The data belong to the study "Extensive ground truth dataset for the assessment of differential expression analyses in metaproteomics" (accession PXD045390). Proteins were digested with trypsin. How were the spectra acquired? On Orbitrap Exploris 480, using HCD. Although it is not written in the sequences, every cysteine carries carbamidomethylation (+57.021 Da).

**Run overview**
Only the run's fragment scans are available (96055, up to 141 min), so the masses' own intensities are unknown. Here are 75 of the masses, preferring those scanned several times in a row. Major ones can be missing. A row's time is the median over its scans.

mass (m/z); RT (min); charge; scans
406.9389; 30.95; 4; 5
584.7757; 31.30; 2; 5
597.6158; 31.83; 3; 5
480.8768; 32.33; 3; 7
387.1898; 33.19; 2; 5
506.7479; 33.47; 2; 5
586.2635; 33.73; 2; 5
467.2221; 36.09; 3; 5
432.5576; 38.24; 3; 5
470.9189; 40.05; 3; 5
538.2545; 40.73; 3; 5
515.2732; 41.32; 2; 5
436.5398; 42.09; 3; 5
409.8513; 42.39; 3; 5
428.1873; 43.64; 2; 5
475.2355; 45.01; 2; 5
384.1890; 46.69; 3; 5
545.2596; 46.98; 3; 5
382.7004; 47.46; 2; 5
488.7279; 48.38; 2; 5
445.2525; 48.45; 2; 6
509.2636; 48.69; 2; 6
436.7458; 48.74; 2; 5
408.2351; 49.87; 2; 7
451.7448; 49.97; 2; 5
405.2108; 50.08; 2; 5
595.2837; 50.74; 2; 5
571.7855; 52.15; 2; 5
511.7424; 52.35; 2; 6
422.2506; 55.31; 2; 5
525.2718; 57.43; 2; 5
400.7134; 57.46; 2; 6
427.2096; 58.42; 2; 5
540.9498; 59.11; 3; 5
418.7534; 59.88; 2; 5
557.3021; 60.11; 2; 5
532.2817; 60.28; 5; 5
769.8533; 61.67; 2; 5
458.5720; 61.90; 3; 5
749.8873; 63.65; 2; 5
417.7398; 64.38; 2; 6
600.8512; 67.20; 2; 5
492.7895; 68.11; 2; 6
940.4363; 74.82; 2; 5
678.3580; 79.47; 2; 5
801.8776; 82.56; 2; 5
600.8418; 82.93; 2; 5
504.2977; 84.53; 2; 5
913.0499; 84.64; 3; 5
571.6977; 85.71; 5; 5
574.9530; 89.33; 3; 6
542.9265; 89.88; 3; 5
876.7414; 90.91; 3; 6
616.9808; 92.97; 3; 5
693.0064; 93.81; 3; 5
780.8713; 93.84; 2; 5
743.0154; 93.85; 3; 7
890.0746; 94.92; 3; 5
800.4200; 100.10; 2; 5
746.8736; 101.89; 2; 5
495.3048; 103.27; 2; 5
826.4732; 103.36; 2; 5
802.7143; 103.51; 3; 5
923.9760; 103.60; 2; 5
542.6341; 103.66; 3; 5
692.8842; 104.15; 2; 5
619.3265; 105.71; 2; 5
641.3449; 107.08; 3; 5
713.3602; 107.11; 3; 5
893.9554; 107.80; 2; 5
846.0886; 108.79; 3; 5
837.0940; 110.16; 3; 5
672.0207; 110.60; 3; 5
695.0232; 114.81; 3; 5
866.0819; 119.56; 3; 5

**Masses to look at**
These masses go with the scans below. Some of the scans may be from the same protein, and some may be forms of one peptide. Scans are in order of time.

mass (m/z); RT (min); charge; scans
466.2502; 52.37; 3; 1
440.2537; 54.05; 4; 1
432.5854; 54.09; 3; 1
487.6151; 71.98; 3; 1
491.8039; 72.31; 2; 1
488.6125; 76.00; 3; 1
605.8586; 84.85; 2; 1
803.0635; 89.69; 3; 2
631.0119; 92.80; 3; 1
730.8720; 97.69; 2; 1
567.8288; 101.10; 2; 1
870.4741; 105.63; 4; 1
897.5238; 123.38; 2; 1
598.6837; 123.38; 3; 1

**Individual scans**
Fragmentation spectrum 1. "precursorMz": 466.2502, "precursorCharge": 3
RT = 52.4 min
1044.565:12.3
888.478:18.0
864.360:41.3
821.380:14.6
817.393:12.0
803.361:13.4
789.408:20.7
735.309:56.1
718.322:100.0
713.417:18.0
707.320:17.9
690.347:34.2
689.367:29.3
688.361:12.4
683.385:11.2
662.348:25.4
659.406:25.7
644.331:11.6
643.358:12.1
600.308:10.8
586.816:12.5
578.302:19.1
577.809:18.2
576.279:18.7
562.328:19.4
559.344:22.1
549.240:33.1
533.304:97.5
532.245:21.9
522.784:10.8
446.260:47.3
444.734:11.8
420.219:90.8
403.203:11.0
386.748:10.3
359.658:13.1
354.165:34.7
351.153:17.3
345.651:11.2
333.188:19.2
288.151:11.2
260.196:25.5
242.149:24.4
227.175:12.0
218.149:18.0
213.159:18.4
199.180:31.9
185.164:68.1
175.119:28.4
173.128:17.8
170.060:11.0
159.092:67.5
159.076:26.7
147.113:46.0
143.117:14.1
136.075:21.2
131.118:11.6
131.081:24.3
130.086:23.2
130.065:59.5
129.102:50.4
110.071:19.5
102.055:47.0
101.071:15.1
Top hit: QVIHDSGTIGELK [0.90]
From: Molybdopterin-synthase adenylyltransferase (RL0147, Q1MN16, Rhizobium johnstonii)
Peak annotations: 101.071 (a1), 102.055 (Imm-E), 110.071 (Imm-H), 129.102 (y1-H2O), 130.086 (y1-NH3), 147.113 (y1), 260.196 (y2), 288.151 (b5-H2O++), 446.260 (y4), 559.344 (y5), 576.279 (b5-NH3), 643.358 (y6-NH3), 821.380 (b8-NH3)

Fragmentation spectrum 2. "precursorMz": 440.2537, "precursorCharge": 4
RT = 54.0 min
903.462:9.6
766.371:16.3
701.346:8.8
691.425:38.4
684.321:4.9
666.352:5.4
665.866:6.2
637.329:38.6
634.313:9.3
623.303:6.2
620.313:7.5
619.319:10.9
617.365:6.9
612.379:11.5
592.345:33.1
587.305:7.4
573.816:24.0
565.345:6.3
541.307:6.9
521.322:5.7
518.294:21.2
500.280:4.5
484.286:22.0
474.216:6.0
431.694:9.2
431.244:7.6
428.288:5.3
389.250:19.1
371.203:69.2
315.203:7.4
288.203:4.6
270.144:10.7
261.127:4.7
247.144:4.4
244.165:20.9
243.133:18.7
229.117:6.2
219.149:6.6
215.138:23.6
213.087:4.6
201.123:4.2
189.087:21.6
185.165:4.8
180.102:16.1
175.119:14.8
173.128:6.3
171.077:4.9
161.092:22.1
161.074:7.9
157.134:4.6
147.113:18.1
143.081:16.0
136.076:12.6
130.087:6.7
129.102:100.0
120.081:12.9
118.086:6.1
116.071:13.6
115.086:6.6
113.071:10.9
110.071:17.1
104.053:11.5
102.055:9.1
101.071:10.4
Top hit: RVDIKPDQQIHLAPK [0.65]; RVDLKPDQQIHLAPK [0.35]
I/L variants: identical fragment masses.
From: ATP-binding component of ABC transporter (pRL120560, Q1M3Q5, Rhizobium johnstonii)
Peak annotations, assuming the first: 101.071 (Imm-Q), 110.071 (Imm-H), 120.081 (b2-NH3++), 129.102 (y1-H2O), 130.087 (y1-NH3), 147.113 (y1), 244.165 (y2), 315.203 (y3), 371.203 (b3), 428.288 (y4), 484.286 (b4), 565.345 (y5), 573.816 (y10++), 612.379 (b5), 665.866 (b11++), 691.425 (b6-H2O)

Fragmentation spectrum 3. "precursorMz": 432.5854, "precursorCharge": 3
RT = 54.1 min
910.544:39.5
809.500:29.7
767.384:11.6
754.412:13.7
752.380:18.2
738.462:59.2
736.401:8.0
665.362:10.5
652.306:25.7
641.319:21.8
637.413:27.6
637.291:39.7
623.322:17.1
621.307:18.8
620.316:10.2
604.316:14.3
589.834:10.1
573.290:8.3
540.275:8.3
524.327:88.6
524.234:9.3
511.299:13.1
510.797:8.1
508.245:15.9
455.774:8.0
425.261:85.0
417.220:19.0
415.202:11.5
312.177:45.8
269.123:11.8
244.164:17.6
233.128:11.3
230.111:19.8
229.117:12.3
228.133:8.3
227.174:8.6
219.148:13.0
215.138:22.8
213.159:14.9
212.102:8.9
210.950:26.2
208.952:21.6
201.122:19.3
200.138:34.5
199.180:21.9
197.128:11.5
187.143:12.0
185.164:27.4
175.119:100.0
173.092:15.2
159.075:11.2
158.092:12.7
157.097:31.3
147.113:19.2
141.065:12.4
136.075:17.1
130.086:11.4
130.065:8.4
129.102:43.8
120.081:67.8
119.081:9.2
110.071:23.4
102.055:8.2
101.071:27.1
Top hit: VGTQTATIVLHR [0.99]
From: ATP-binding component of ABC transporter (pRL120560, Q1M3Q5, Rhizobium johnstonii)
Peak annotations: 101.071 (Imm-Q), 110.071 (Imm-H), 129.102 (a2), 141.065 (int GT-H2O), 157.097 (b2), 158.092 (y1-NH3), 159.075 (int GT), 173.092 (int TA), 175.119 (y1), 185.164 (int IV-CO), 187.143 (int TI-CO), 197.128 (int TI-H2O), 212.102 (int TQ-H2O), 213.159 (int IV), 215.138 (int TI), 230.111 (int TQ), 312.177 (y2), 425.261 (y3), 455.774 (y8++), 510.797 (y9-H2O++), 524.327 (y4), 540.275 (b6-H2O), 589.834 (y11-H2O++), 637.413 (y5), 641.319 (b7-H2O), 738.462 (y6), 754.412 (b8-H2O), 809.500 (y7), 910.544 (y8)

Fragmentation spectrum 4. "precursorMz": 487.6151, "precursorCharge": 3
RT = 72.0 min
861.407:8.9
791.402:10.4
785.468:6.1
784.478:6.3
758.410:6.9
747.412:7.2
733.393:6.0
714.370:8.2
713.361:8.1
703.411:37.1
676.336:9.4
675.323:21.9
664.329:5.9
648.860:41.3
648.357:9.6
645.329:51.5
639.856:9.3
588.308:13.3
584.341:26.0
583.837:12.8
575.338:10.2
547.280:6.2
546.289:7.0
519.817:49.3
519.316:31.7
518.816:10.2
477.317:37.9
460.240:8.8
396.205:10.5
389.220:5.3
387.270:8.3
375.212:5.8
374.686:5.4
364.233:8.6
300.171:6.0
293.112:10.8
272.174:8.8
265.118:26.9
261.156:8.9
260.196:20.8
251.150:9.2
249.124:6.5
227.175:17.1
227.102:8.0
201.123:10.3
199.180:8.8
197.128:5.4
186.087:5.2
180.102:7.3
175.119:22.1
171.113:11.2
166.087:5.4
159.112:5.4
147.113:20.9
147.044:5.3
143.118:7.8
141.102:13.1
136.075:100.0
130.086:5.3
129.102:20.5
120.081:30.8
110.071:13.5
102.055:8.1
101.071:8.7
Top hit: HILLPEIGGAGQQK [0.90]
From: Molybdopterin-synthase adenylyltransferase (RL0147, Q1MN16, Rhizobium johnstonii)
Peak annotations: 101.071 (Imm-Q), 102.055 (Imm-E), 110.071 (Imm-H), 129.102 (y1-H2O), 130.086 (y1-NH3), 147.113 (y1), 186.087 (int GGA), 251.150 (b2), 364.233 (b3), 477.317 (b4), 588.308 (y6), 645.329 (y7), 648.860 (b13-H2O++), 703.411 (b6), 758.410 (y8)

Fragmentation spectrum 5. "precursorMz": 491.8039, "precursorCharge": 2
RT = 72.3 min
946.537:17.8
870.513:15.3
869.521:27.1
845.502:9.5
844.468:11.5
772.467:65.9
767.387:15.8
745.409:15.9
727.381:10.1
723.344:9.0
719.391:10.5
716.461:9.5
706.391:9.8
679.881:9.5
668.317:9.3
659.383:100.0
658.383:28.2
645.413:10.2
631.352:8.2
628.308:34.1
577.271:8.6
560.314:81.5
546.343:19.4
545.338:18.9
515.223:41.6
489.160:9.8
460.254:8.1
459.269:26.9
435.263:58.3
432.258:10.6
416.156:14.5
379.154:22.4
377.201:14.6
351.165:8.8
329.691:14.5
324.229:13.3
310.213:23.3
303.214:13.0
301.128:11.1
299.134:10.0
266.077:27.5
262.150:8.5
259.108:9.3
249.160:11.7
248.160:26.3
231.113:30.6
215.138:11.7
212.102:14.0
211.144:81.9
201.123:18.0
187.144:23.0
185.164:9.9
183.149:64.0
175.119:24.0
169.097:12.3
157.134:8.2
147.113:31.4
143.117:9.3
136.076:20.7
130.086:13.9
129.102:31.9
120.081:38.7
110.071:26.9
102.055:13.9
Top hit: IPLVTGAVGR [0.99]
From: Molybdopterin-synthase adenylyltransferase (RL0147, Q1MN16, Rhizobium johnstonii)
Peak annotations: 175.119 (y1), 183.149 (a2), 211.144 (b2), 310.213 (int PLV), 324.229 (b3), 435.263 (y9++), 459.269 (y5), 560.314 (y6), 659.383 (y7), 772.467 (y8), 869.521 (y9)
Probable second peptide in the scan: HYDVIVSPAITEK (3+), giving 147.113 (y1), 301.128 (b2), 377.201 (y3), 416.156 (b3), 515.223 (b4), 628.308 (b5), 727.381 (b6), 745.409 (y7)

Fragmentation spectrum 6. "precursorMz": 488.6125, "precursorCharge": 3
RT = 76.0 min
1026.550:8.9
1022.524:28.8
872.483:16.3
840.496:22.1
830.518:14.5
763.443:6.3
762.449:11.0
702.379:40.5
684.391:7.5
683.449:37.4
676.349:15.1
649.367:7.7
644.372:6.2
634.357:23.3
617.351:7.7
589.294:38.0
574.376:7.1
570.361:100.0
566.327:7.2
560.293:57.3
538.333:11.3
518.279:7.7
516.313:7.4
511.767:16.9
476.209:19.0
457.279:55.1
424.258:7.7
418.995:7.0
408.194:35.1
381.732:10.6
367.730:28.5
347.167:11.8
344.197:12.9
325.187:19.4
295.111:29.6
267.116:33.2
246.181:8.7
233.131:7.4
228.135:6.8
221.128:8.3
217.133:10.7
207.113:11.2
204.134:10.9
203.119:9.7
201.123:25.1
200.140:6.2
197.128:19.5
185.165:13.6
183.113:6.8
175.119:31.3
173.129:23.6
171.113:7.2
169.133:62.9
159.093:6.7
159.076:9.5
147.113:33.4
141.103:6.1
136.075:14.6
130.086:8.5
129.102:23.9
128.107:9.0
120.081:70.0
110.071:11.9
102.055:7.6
Top hit: KAAKATAGTAM[+15.9949]TVVK [0.35]
From: WH2 domain-containing protein (CHLRE_09g412050v5, A0A2K3DFN9, Chlamydomonas reinhardtii), if the peptide is right
Peak annotations: 129.102 (y1-H2O), 130.086 (y1-NH3), 147.113 (y1), 173.129 (y3++), 183.113 (b2-NH3), 200.140 (b2), 246.181 (y2), 560.293 (b12++)
Probable second peptide in the scan: M[+15.9949]FLPQVVK (2+), giving 295.111 (b2), 408.194 (b3), 570.361 (y5), 683.449 (y6), 830.518 (y7)

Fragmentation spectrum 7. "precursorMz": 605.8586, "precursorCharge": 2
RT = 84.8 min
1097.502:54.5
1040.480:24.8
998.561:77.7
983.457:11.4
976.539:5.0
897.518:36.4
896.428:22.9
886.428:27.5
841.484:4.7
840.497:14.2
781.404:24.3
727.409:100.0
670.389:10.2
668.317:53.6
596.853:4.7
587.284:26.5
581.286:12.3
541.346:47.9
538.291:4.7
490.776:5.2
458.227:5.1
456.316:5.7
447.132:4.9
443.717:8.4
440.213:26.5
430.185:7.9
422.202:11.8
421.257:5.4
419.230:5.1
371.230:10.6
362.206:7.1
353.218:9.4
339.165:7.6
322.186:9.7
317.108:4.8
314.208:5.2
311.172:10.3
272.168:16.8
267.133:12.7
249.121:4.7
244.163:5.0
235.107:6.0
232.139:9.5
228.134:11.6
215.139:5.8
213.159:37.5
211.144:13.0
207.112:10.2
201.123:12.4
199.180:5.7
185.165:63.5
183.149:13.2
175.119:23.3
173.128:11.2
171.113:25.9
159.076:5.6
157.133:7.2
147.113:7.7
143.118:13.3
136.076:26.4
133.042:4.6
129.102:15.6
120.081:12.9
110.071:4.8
Top hit: LVTGIGEPLVGR [0.99]
From: Molybdopterin-synthase adenylyltransferase (RL0147, Q1MN16, Rhizobium johnstonii)
Peak annotations: 159.076 (int TG), 173.128 (int VT-CO), 175.119 (y1), 183.149 (int PL-CO), 185.165 (a2), 201.123 (int VT), 211.144 (int PL), 213.159 (b2), 232.139 (y2), 314.208 (b3), 353.218 (b4-H2O), 371.230 (b4), 490.776 (y10-H2O++), 541.346 (y5), 596.853 (p-H2O++), 727.409 (y7), 840.497 (y8), 897.518 (y9), 998.561 (y10)
Probable second peptide in the scan: LGGSDLSCVFR (2+), giving 171.113 (b2), 228.134 (b3), 322.186 (y2), 421.257 (y3), 581.286 (y4), 668.317 (y5), 781.404 (y6), 896.428 (y7), 983.457 (y8), 1040.480 (y9), 1097.502 (y10)

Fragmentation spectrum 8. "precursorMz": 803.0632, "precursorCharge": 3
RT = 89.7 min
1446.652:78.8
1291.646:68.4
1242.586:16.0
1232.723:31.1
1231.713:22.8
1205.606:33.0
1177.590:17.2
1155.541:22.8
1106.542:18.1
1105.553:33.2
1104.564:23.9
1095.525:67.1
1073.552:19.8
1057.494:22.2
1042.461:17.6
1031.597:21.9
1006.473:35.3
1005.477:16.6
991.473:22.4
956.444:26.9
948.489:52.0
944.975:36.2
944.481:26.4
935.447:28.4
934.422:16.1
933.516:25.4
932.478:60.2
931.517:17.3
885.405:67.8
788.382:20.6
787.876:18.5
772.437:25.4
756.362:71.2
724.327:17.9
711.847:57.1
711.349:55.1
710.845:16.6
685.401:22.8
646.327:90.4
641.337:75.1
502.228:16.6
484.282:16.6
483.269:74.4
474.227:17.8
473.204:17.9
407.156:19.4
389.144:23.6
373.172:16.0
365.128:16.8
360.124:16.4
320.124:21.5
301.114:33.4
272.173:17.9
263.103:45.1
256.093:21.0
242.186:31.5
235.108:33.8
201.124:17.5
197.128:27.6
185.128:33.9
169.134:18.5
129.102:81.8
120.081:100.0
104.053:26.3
Top hit: FDGSLTVLKPYETAEDGTPNPR [0.99]
From: Molybdopterin-synthase adenylyltransferase (RL0147, Q1MN16, Rhizobium johnstonii)
Peak annotations: 120.081 (Imm-F), 235.108 (a2), 263.103 (b2), 272.173 (y2), 320.124 (b3), 373.172 (int DGSL), 389.144 (b4-H2O), 407.156 (b4), 483.269 (y4), 502.228 (b5-H2O), 641.337 (y6), 756.362 (y7), 787.876 (y14++), 788.382 (y14++ isotope), 885.405 (y8), 944.481 (y17++), 944.975 (y17++ isotope), 956.444 (y9), 1057.494 (y10), 1446.652 (y13)
Probable second peptide in the scan: LAMPVYCSPTALQR (2+), giving 185.128 (b2), 685.401 (y6), 772.437 (y7), 1095.525 (y9), 1291.646 (y11)

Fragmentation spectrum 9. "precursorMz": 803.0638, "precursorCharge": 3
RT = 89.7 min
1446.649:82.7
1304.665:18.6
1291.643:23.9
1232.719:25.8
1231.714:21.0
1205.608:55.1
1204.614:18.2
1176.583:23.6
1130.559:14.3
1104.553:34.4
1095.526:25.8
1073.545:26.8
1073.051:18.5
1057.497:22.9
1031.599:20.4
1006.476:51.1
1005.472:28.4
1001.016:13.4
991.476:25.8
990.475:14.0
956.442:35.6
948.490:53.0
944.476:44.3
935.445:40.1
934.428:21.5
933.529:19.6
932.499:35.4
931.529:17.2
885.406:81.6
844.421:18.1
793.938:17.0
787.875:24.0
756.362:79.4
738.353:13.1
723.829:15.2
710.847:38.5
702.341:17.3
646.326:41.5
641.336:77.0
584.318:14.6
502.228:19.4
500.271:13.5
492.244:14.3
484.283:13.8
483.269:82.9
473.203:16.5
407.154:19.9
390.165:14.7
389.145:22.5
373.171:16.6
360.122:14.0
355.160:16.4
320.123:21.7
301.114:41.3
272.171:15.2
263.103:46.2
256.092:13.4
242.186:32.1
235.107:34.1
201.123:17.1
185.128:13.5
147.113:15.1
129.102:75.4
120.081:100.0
The same precursor as scan 8 and at about the same time. The peaks in common include scan 8's y6, y7, y8, y9, y10, y13, y14++ and y17++.
Top hit: FDGSLTVLKPYETAEDGTPNPR [0.99]
From: Molybdopterin-synthase adenylyltransferase (RL0147, Q1MN16, Rhizobium johnstonii)
Peak annotations: 120.081 (Imm-F), 201.123 (int SL), 235.107 (a2), 242.186 (int LK), 263.103 (b2), 272.171 (y2), 320.123 (b3), 373.171 (int DGSL), 389.145 (b4-H2O), 390.165 (int PYE), 407.154 (b4), 483.269 (y4), 502.228 (b5-H2O), 584.318 (y5), 641.336 (y6), 702.341 (b7-H2O), 723.829 (y13++), 738.353 (y7-H2O), 756.362 (y7), 787.875 (y14++), 844.421 (y15++), 885.406 (y8), 944.476 (y17++), 956.442 (y9), 1001.016 (y18++), 1057.497 (y10), 1073.051 (y20++), 1073.545 (y20++ isotope), 1130.559 (y21++), 1204.614 (b11-NH3), 1446.649 (y13)

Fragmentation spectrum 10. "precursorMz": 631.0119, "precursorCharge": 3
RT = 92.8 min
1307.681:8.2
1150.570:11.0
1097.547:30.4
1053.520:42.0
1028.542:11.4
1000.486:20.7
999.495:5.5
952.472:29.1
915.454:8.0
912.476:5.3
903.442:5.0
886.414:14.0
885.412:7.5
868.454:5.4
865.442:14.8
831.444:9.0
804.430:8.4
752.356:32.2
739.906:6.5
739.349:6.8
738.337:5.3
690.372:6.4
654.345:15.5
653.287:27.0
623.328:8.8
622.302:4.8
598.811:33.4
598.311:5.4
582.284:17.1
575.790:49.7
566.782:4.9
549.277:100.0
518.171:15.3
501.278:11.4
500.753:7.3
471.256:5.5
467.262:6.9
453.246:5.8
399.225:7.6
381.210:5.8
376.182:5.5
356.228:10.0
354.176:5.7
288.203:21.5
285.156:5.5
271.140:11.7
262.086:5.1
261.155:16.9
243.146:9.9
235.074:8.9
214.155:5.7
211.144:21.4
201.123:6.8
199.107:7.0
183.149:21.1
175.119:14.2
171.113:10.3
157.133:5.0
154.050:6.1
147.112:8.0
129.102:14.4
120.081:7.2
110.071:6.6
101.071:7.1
Top hit: IGGGVSLPLPPQFSHSAAR [0.90]
From: ATP-binding component of ABC transporter (pRL120560, Q1M3Q5, Rhizobium johnstonii)
Peak annotations: 101.071 (Imm-Q), 110.071 (Imm-H), 120.081 (Imm-F), 171.113 (b2), 175.119 (y1), 271.140 (int GGGV), 285.156 (b4), 453.246 (b6-H2O), 471.256 (b6), 500.753 (y9++), 549.277 (y10++), 654.345 (y12++), 886.414 (y8-NH3), 903.442 (y8), 1000.486 (y9), 1097.547 (y10), 1307.681 (y12)

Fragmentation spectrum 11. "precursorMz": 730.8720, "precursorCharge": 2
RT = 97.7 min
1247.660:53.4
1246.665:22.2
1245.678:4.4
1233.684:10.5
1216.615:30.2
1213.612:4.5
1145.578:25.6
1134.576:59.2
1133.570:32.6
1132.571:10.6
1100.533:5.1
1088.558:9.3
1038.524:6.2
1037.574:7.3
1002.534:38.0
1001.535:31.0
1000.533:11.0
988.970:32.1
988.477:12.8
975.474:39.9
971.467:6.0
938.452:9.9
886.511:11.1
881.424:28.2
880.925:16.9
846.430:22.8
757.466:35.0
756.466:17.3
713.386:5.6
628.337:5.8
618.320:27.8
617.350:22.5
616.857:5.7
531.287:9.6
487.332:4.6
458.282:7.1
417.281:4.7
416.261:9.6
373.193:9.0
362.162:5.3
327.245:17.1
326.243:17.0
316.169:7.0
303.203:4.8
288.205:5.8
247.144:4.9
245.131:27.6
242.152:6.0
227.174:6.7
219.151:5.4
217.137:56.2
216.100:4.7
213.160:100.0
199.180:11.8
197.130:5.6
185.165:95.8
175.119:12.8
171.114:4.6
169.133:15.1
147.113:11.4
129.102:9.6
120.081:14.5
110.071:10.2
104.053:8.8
Top hit: MLAGLEDISGGEIR [0.99]
From: ATP-binding component of ABC transporter (pRL120560, Q1M3Q5, Rhizobium johnstonii)
Peak annotations: 104.053 (Imm-M), 175.119 (y1), 217.137 (a2), 242.152 (int LAG), 245.131 (b2), 288.205 (y2), 316.169 (b3), 373.193 (b4), 531.287 (y5), 618.320 (y6), 846.430 (y8), 975.474 (y9), 1088.558 (y10), 1145.578 (y11), 1216.615 (y12)

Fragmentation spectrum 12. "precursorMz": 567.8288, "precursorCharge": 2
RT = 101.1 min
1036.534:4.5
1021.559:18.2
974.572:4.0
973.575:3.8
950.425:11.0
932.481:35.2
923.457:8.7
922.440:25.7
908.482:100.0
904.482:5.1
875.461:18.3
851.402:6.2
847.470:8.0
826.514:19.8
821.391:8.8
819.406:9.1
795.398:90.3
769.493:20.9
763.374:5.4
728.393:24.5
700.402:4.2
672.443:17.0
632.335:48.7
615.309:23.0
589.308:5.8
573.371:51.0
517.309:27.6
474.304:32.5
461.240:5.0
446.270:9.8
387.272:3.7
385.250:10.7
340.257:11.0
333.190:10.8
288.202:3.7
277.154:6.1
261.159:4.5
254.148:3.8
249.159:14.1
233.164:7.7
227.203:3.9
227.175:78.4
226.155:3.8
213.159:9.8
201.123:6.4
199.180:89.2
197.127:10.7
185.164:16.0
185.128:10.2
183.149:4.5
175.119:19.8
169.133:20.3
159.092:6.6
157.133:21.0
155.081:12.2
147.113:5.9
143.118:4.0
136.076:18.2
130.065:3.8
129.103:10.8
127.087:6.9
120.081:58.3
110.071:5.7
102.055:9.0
Top hit: LLLYDALSAR [0.99]
From: Molybdopterin-synthase adenylyltransferase (RL0147, Q1MN16, Rhizobium johnstonii)
Peak annotations: 136.076 (Imm-Y), 157.133 (int AL-CO), 175.119 (y1), 185.128 (int AL), 199.180 (a2), 227.175 (b2), 249.159 (int LY-CO), 277.154 (int LY), 333.190 (y3), 340.257 (b3), 446.270 (y4), 517.309 (y5), 615.309 (y6-NH3), 632.335 (y6), 795.398 (y7), 908.482 (y8), 1021.559 (y9)
Probable second peptide in the scan: ISREEIFGPVVSVIR (3+), giving 201.123 (b2), 288.202 (y2), 387.272 (y3), 474.304 (y4), 573.371 (y5), 672.443 (y6), 728.393 (b6), 769.493 (y7), 826.514 (y8), 875.461 (b7), 932.481 (b8), 973.575 (y9)

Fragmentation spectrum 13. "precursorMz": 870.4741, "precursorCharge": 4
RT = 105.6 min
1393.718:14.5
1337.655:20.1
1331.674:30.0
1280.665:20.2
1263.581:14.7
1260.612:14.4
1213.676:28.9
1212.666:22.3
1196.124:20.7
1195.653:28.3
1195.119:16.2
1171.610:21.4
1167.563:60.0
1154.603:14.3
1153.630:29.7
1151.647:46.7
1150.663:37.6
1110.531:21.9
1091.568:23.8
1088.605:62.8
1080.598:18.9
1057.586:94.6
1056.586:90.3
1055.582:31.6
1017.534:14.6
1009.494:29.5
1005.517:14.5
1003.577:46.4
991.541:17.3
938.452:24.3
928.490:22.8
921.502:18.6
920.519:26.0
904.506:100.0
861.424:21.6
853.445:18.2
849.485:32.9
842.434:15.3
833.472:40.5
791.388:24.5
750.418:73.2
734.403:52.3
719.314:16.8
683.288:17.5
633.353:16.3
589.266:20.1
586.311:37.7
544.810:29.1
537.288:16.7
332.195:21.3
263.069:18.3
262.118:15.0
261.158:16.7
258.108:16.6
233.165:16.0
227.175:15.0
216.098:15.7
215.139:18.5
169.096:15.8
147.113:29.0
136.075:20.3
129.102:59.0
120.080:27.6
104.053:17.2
Top hit: unidentified
Part of the spectrum fits: KAMENLLQKDPSINVIHTINEPAAVGAYQALK (4+), giving 147.113 (y1), 750.418 (y7), 849.485 (y8), 920.519 (y9), 928.490 (b8), 1056.586 (b9), 1088.605 (y11), 1171.610 (b10)

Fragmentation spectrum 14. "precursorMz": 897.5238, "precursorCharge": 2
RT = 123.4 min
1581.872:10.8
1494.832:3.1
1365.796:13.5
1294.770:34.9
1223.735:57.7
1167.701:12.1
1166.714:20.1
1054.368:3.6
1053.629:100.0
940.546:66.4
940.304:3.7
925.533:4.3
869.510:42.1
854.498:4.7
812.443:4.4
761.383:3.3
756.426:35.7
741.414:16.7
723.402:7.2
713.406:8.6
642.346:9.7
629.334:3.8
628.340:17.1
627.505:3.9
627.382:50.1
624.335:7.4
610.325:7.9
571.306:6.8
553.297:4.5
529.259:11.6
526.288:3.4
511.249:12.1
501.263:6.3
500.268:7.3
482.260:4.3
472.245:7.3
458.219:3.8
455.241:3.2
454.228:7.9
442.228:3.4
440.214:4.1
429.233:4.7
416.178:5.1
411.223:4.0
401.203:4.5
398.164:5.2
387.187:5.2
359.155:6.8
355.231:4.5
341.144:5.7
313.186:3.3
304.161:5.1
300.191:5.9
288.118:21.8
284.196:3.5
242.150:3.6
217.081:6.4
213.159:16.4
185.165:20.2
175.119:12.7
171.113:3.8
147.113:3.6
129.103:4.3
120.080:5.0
Top hit: LVSEAAGILALEPLLER [0.99]
From: ATP-binding component of ABC transporter (pRL120560, Q1M3Q5, Rhizobium johnstonii)
Peak annotations: 171.113 (int GI), 175.119 (y1), 185.165 (a2), 213.159 (b2), 217.081 (int SE), 242.150 (int AGI), 284.196 (int GIL), 288.118 (int SEA), 300.191 (b3), 304.161 (y2), 313.186 (int AAGI), 355.231 (int AGIL), 359.155 (int SEAA), 387.187 (int VSEA), 411.223 (b4-H2O), 429.233 (b4), 482.260 (b5-H2O), 500.268 (b5), 553.297 (b6-H2O), 571.306 (b6), 610.325 (b7-H2O), 627.382 (y5), 723.402 (b8-H2O), 741.414 (b8), 756.426 (y6), 854.498 (b9), 869.510 (y7), 925.533 (b10), 940.546 (y8), 1053.629 (y9), 1166.714 (y10), 1223.735 (y11), 1294.770 (y12), 1365.796 (y13), 1581.872 (y15)

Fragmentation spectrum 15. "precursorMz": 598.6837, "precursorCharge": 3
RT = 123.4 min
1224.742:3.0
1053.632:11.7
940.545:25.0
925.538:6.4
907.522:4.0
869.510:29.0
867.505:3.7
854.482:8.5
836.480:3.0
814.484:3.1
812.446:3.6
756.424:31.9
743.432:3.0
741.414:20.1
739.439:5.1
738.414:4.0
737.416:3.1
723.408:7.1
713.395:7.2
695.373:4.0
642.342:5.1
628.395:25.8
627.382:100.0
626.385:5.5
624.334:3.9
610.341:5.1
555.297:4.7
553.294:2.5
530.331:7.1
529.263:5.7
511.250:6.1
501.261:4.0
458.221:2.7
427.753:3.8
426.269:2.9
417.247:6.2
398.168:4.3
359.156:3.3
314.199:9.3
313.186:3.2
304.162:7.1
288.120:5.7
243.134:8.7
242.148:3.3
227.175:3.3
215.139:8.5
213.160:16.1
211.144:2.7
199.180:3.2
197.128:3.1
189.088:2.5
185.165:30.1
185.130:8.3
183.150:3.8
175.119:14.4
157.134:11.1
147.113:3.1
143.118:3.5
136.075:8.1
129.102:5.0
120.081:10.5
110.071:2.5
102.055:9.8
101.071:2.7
Same neutral mass as scan 14, in a different charge state and at about the same time. Shared peaks include scan 14's b10, y1, y2, y5, y6, y7, y8 and y9.
Top hit: LVSEAAGILALEPLLER [0.99]
From: ATP-binding component of ABC transporter (pRL120560, Q1M3Q5, Rhizobium johnstonii)
Peak annotations: 102.055 (Imm-E), 157.134 (int LA-CO), 175.119 (y1), 183.150 (int PL-CO), 185.130 (int LA), 185.165 (a2), 199.180 (int IL-CO), 211.144 (int PL), 213.160 (b2), 215.139 (int LE-CO), 227.175 (int IL), 242.148 (int AGI), 243.134 (int LE), 288.120 (int SEA), 304.162 (y2), 313.186 (int AAGI), 359.156 (int SEAA), 417.247 (y3), 530.331 (y4), 553.294 (b6-H2O), 627.382 (y5), 723.408 (b8-H2O), 738.414 (y6-H2O), 741.414 (b8), 756.424 (y6), 836.480 (b9-H2O), 869.510 (y7), 907.522 (b10-H2O), 925.538 (b10), 940.545 (y8), 1053.632 (y9)

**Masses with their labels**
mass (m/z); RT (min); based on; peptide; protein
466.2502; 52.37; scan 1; QVIHDSGTIGELK; Molybdopterin-synthase adenylyltransferase (Q1MN16)
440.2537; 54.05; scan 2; RVDIKPDQQIHLAPK (I or L uncertain); ATP-binding component of ABC transporter (Q1M3Q5)
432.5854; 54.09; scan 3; VGTQTATIVLHR; ATP-binding component of ABC transporter (Q1M3Q5)
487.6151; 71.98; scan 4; HILLPEIGGAGQQK; Molybdopterin-synthase adenylyltransferase (Q1MN16)
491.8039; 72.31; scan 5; IPLVTGAVGR; Molybdopterin-synthase adenylyltransferase (Q1MN16)
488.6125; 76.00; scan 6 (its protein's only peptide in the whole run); KAAKATAGTAM[+15.9949]TVVK (only a guess); WH2 domain-containing protein (A0A2K3DFN9), if the peptide is right (rests on one peptide)
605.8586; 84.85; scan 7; LVTGIGEPLVGR; Molybdopterin-synthase adenylyltransferase (Q1MN16)
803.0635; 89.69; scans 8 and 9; FDGSLTVLKPYETAEDGTPNPR; Molybdopterin-synthase adenylyltransferase (Q1MN16)
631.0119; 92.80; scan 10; IGGGVSLPLPPQFSHSAAR; ATP-binding component of ABC transporter (Q1M3Q5)
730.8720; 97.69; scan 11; MLAGLEDISGGEIR; ATP-binding component of ABC transporter (Q1M3Q5)
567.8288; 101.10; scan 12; LLLYDALSAR; Molybdopterin-synthase adenylyltransferase (Q1MN16)
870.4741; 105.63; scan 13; unknown; -
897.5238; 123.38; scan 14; LVSEAAGILALEPLLER; ATP-binding component of ABC transporter (Q1M3Q5)
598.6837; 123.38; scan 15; LVSEAAGILALEPLLER; ATP-binding component of ABC transporter (Q1M3Q5)

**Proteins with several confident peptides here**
- Scans 1, 4, 5, 7, 8, 9 and 12: 6 peptides of Molybdopterin-synthase adenylyltransferase (RL0147, Q1MN16, Rhizobium johnstonii). These scans cover residues 32-45, 91-103, 164-195 and 236-257 of its 274 residues.
- Scans 2, 3, 10, 11, 14 and 15: 5 peptides of ATP-binding component of ABC transporter (pRL120560, Q1M3Q5, Rhizobium johnstonii). These scans cover residues 48-61, 113-129, 253-271 and 307-333 of its 348 residues.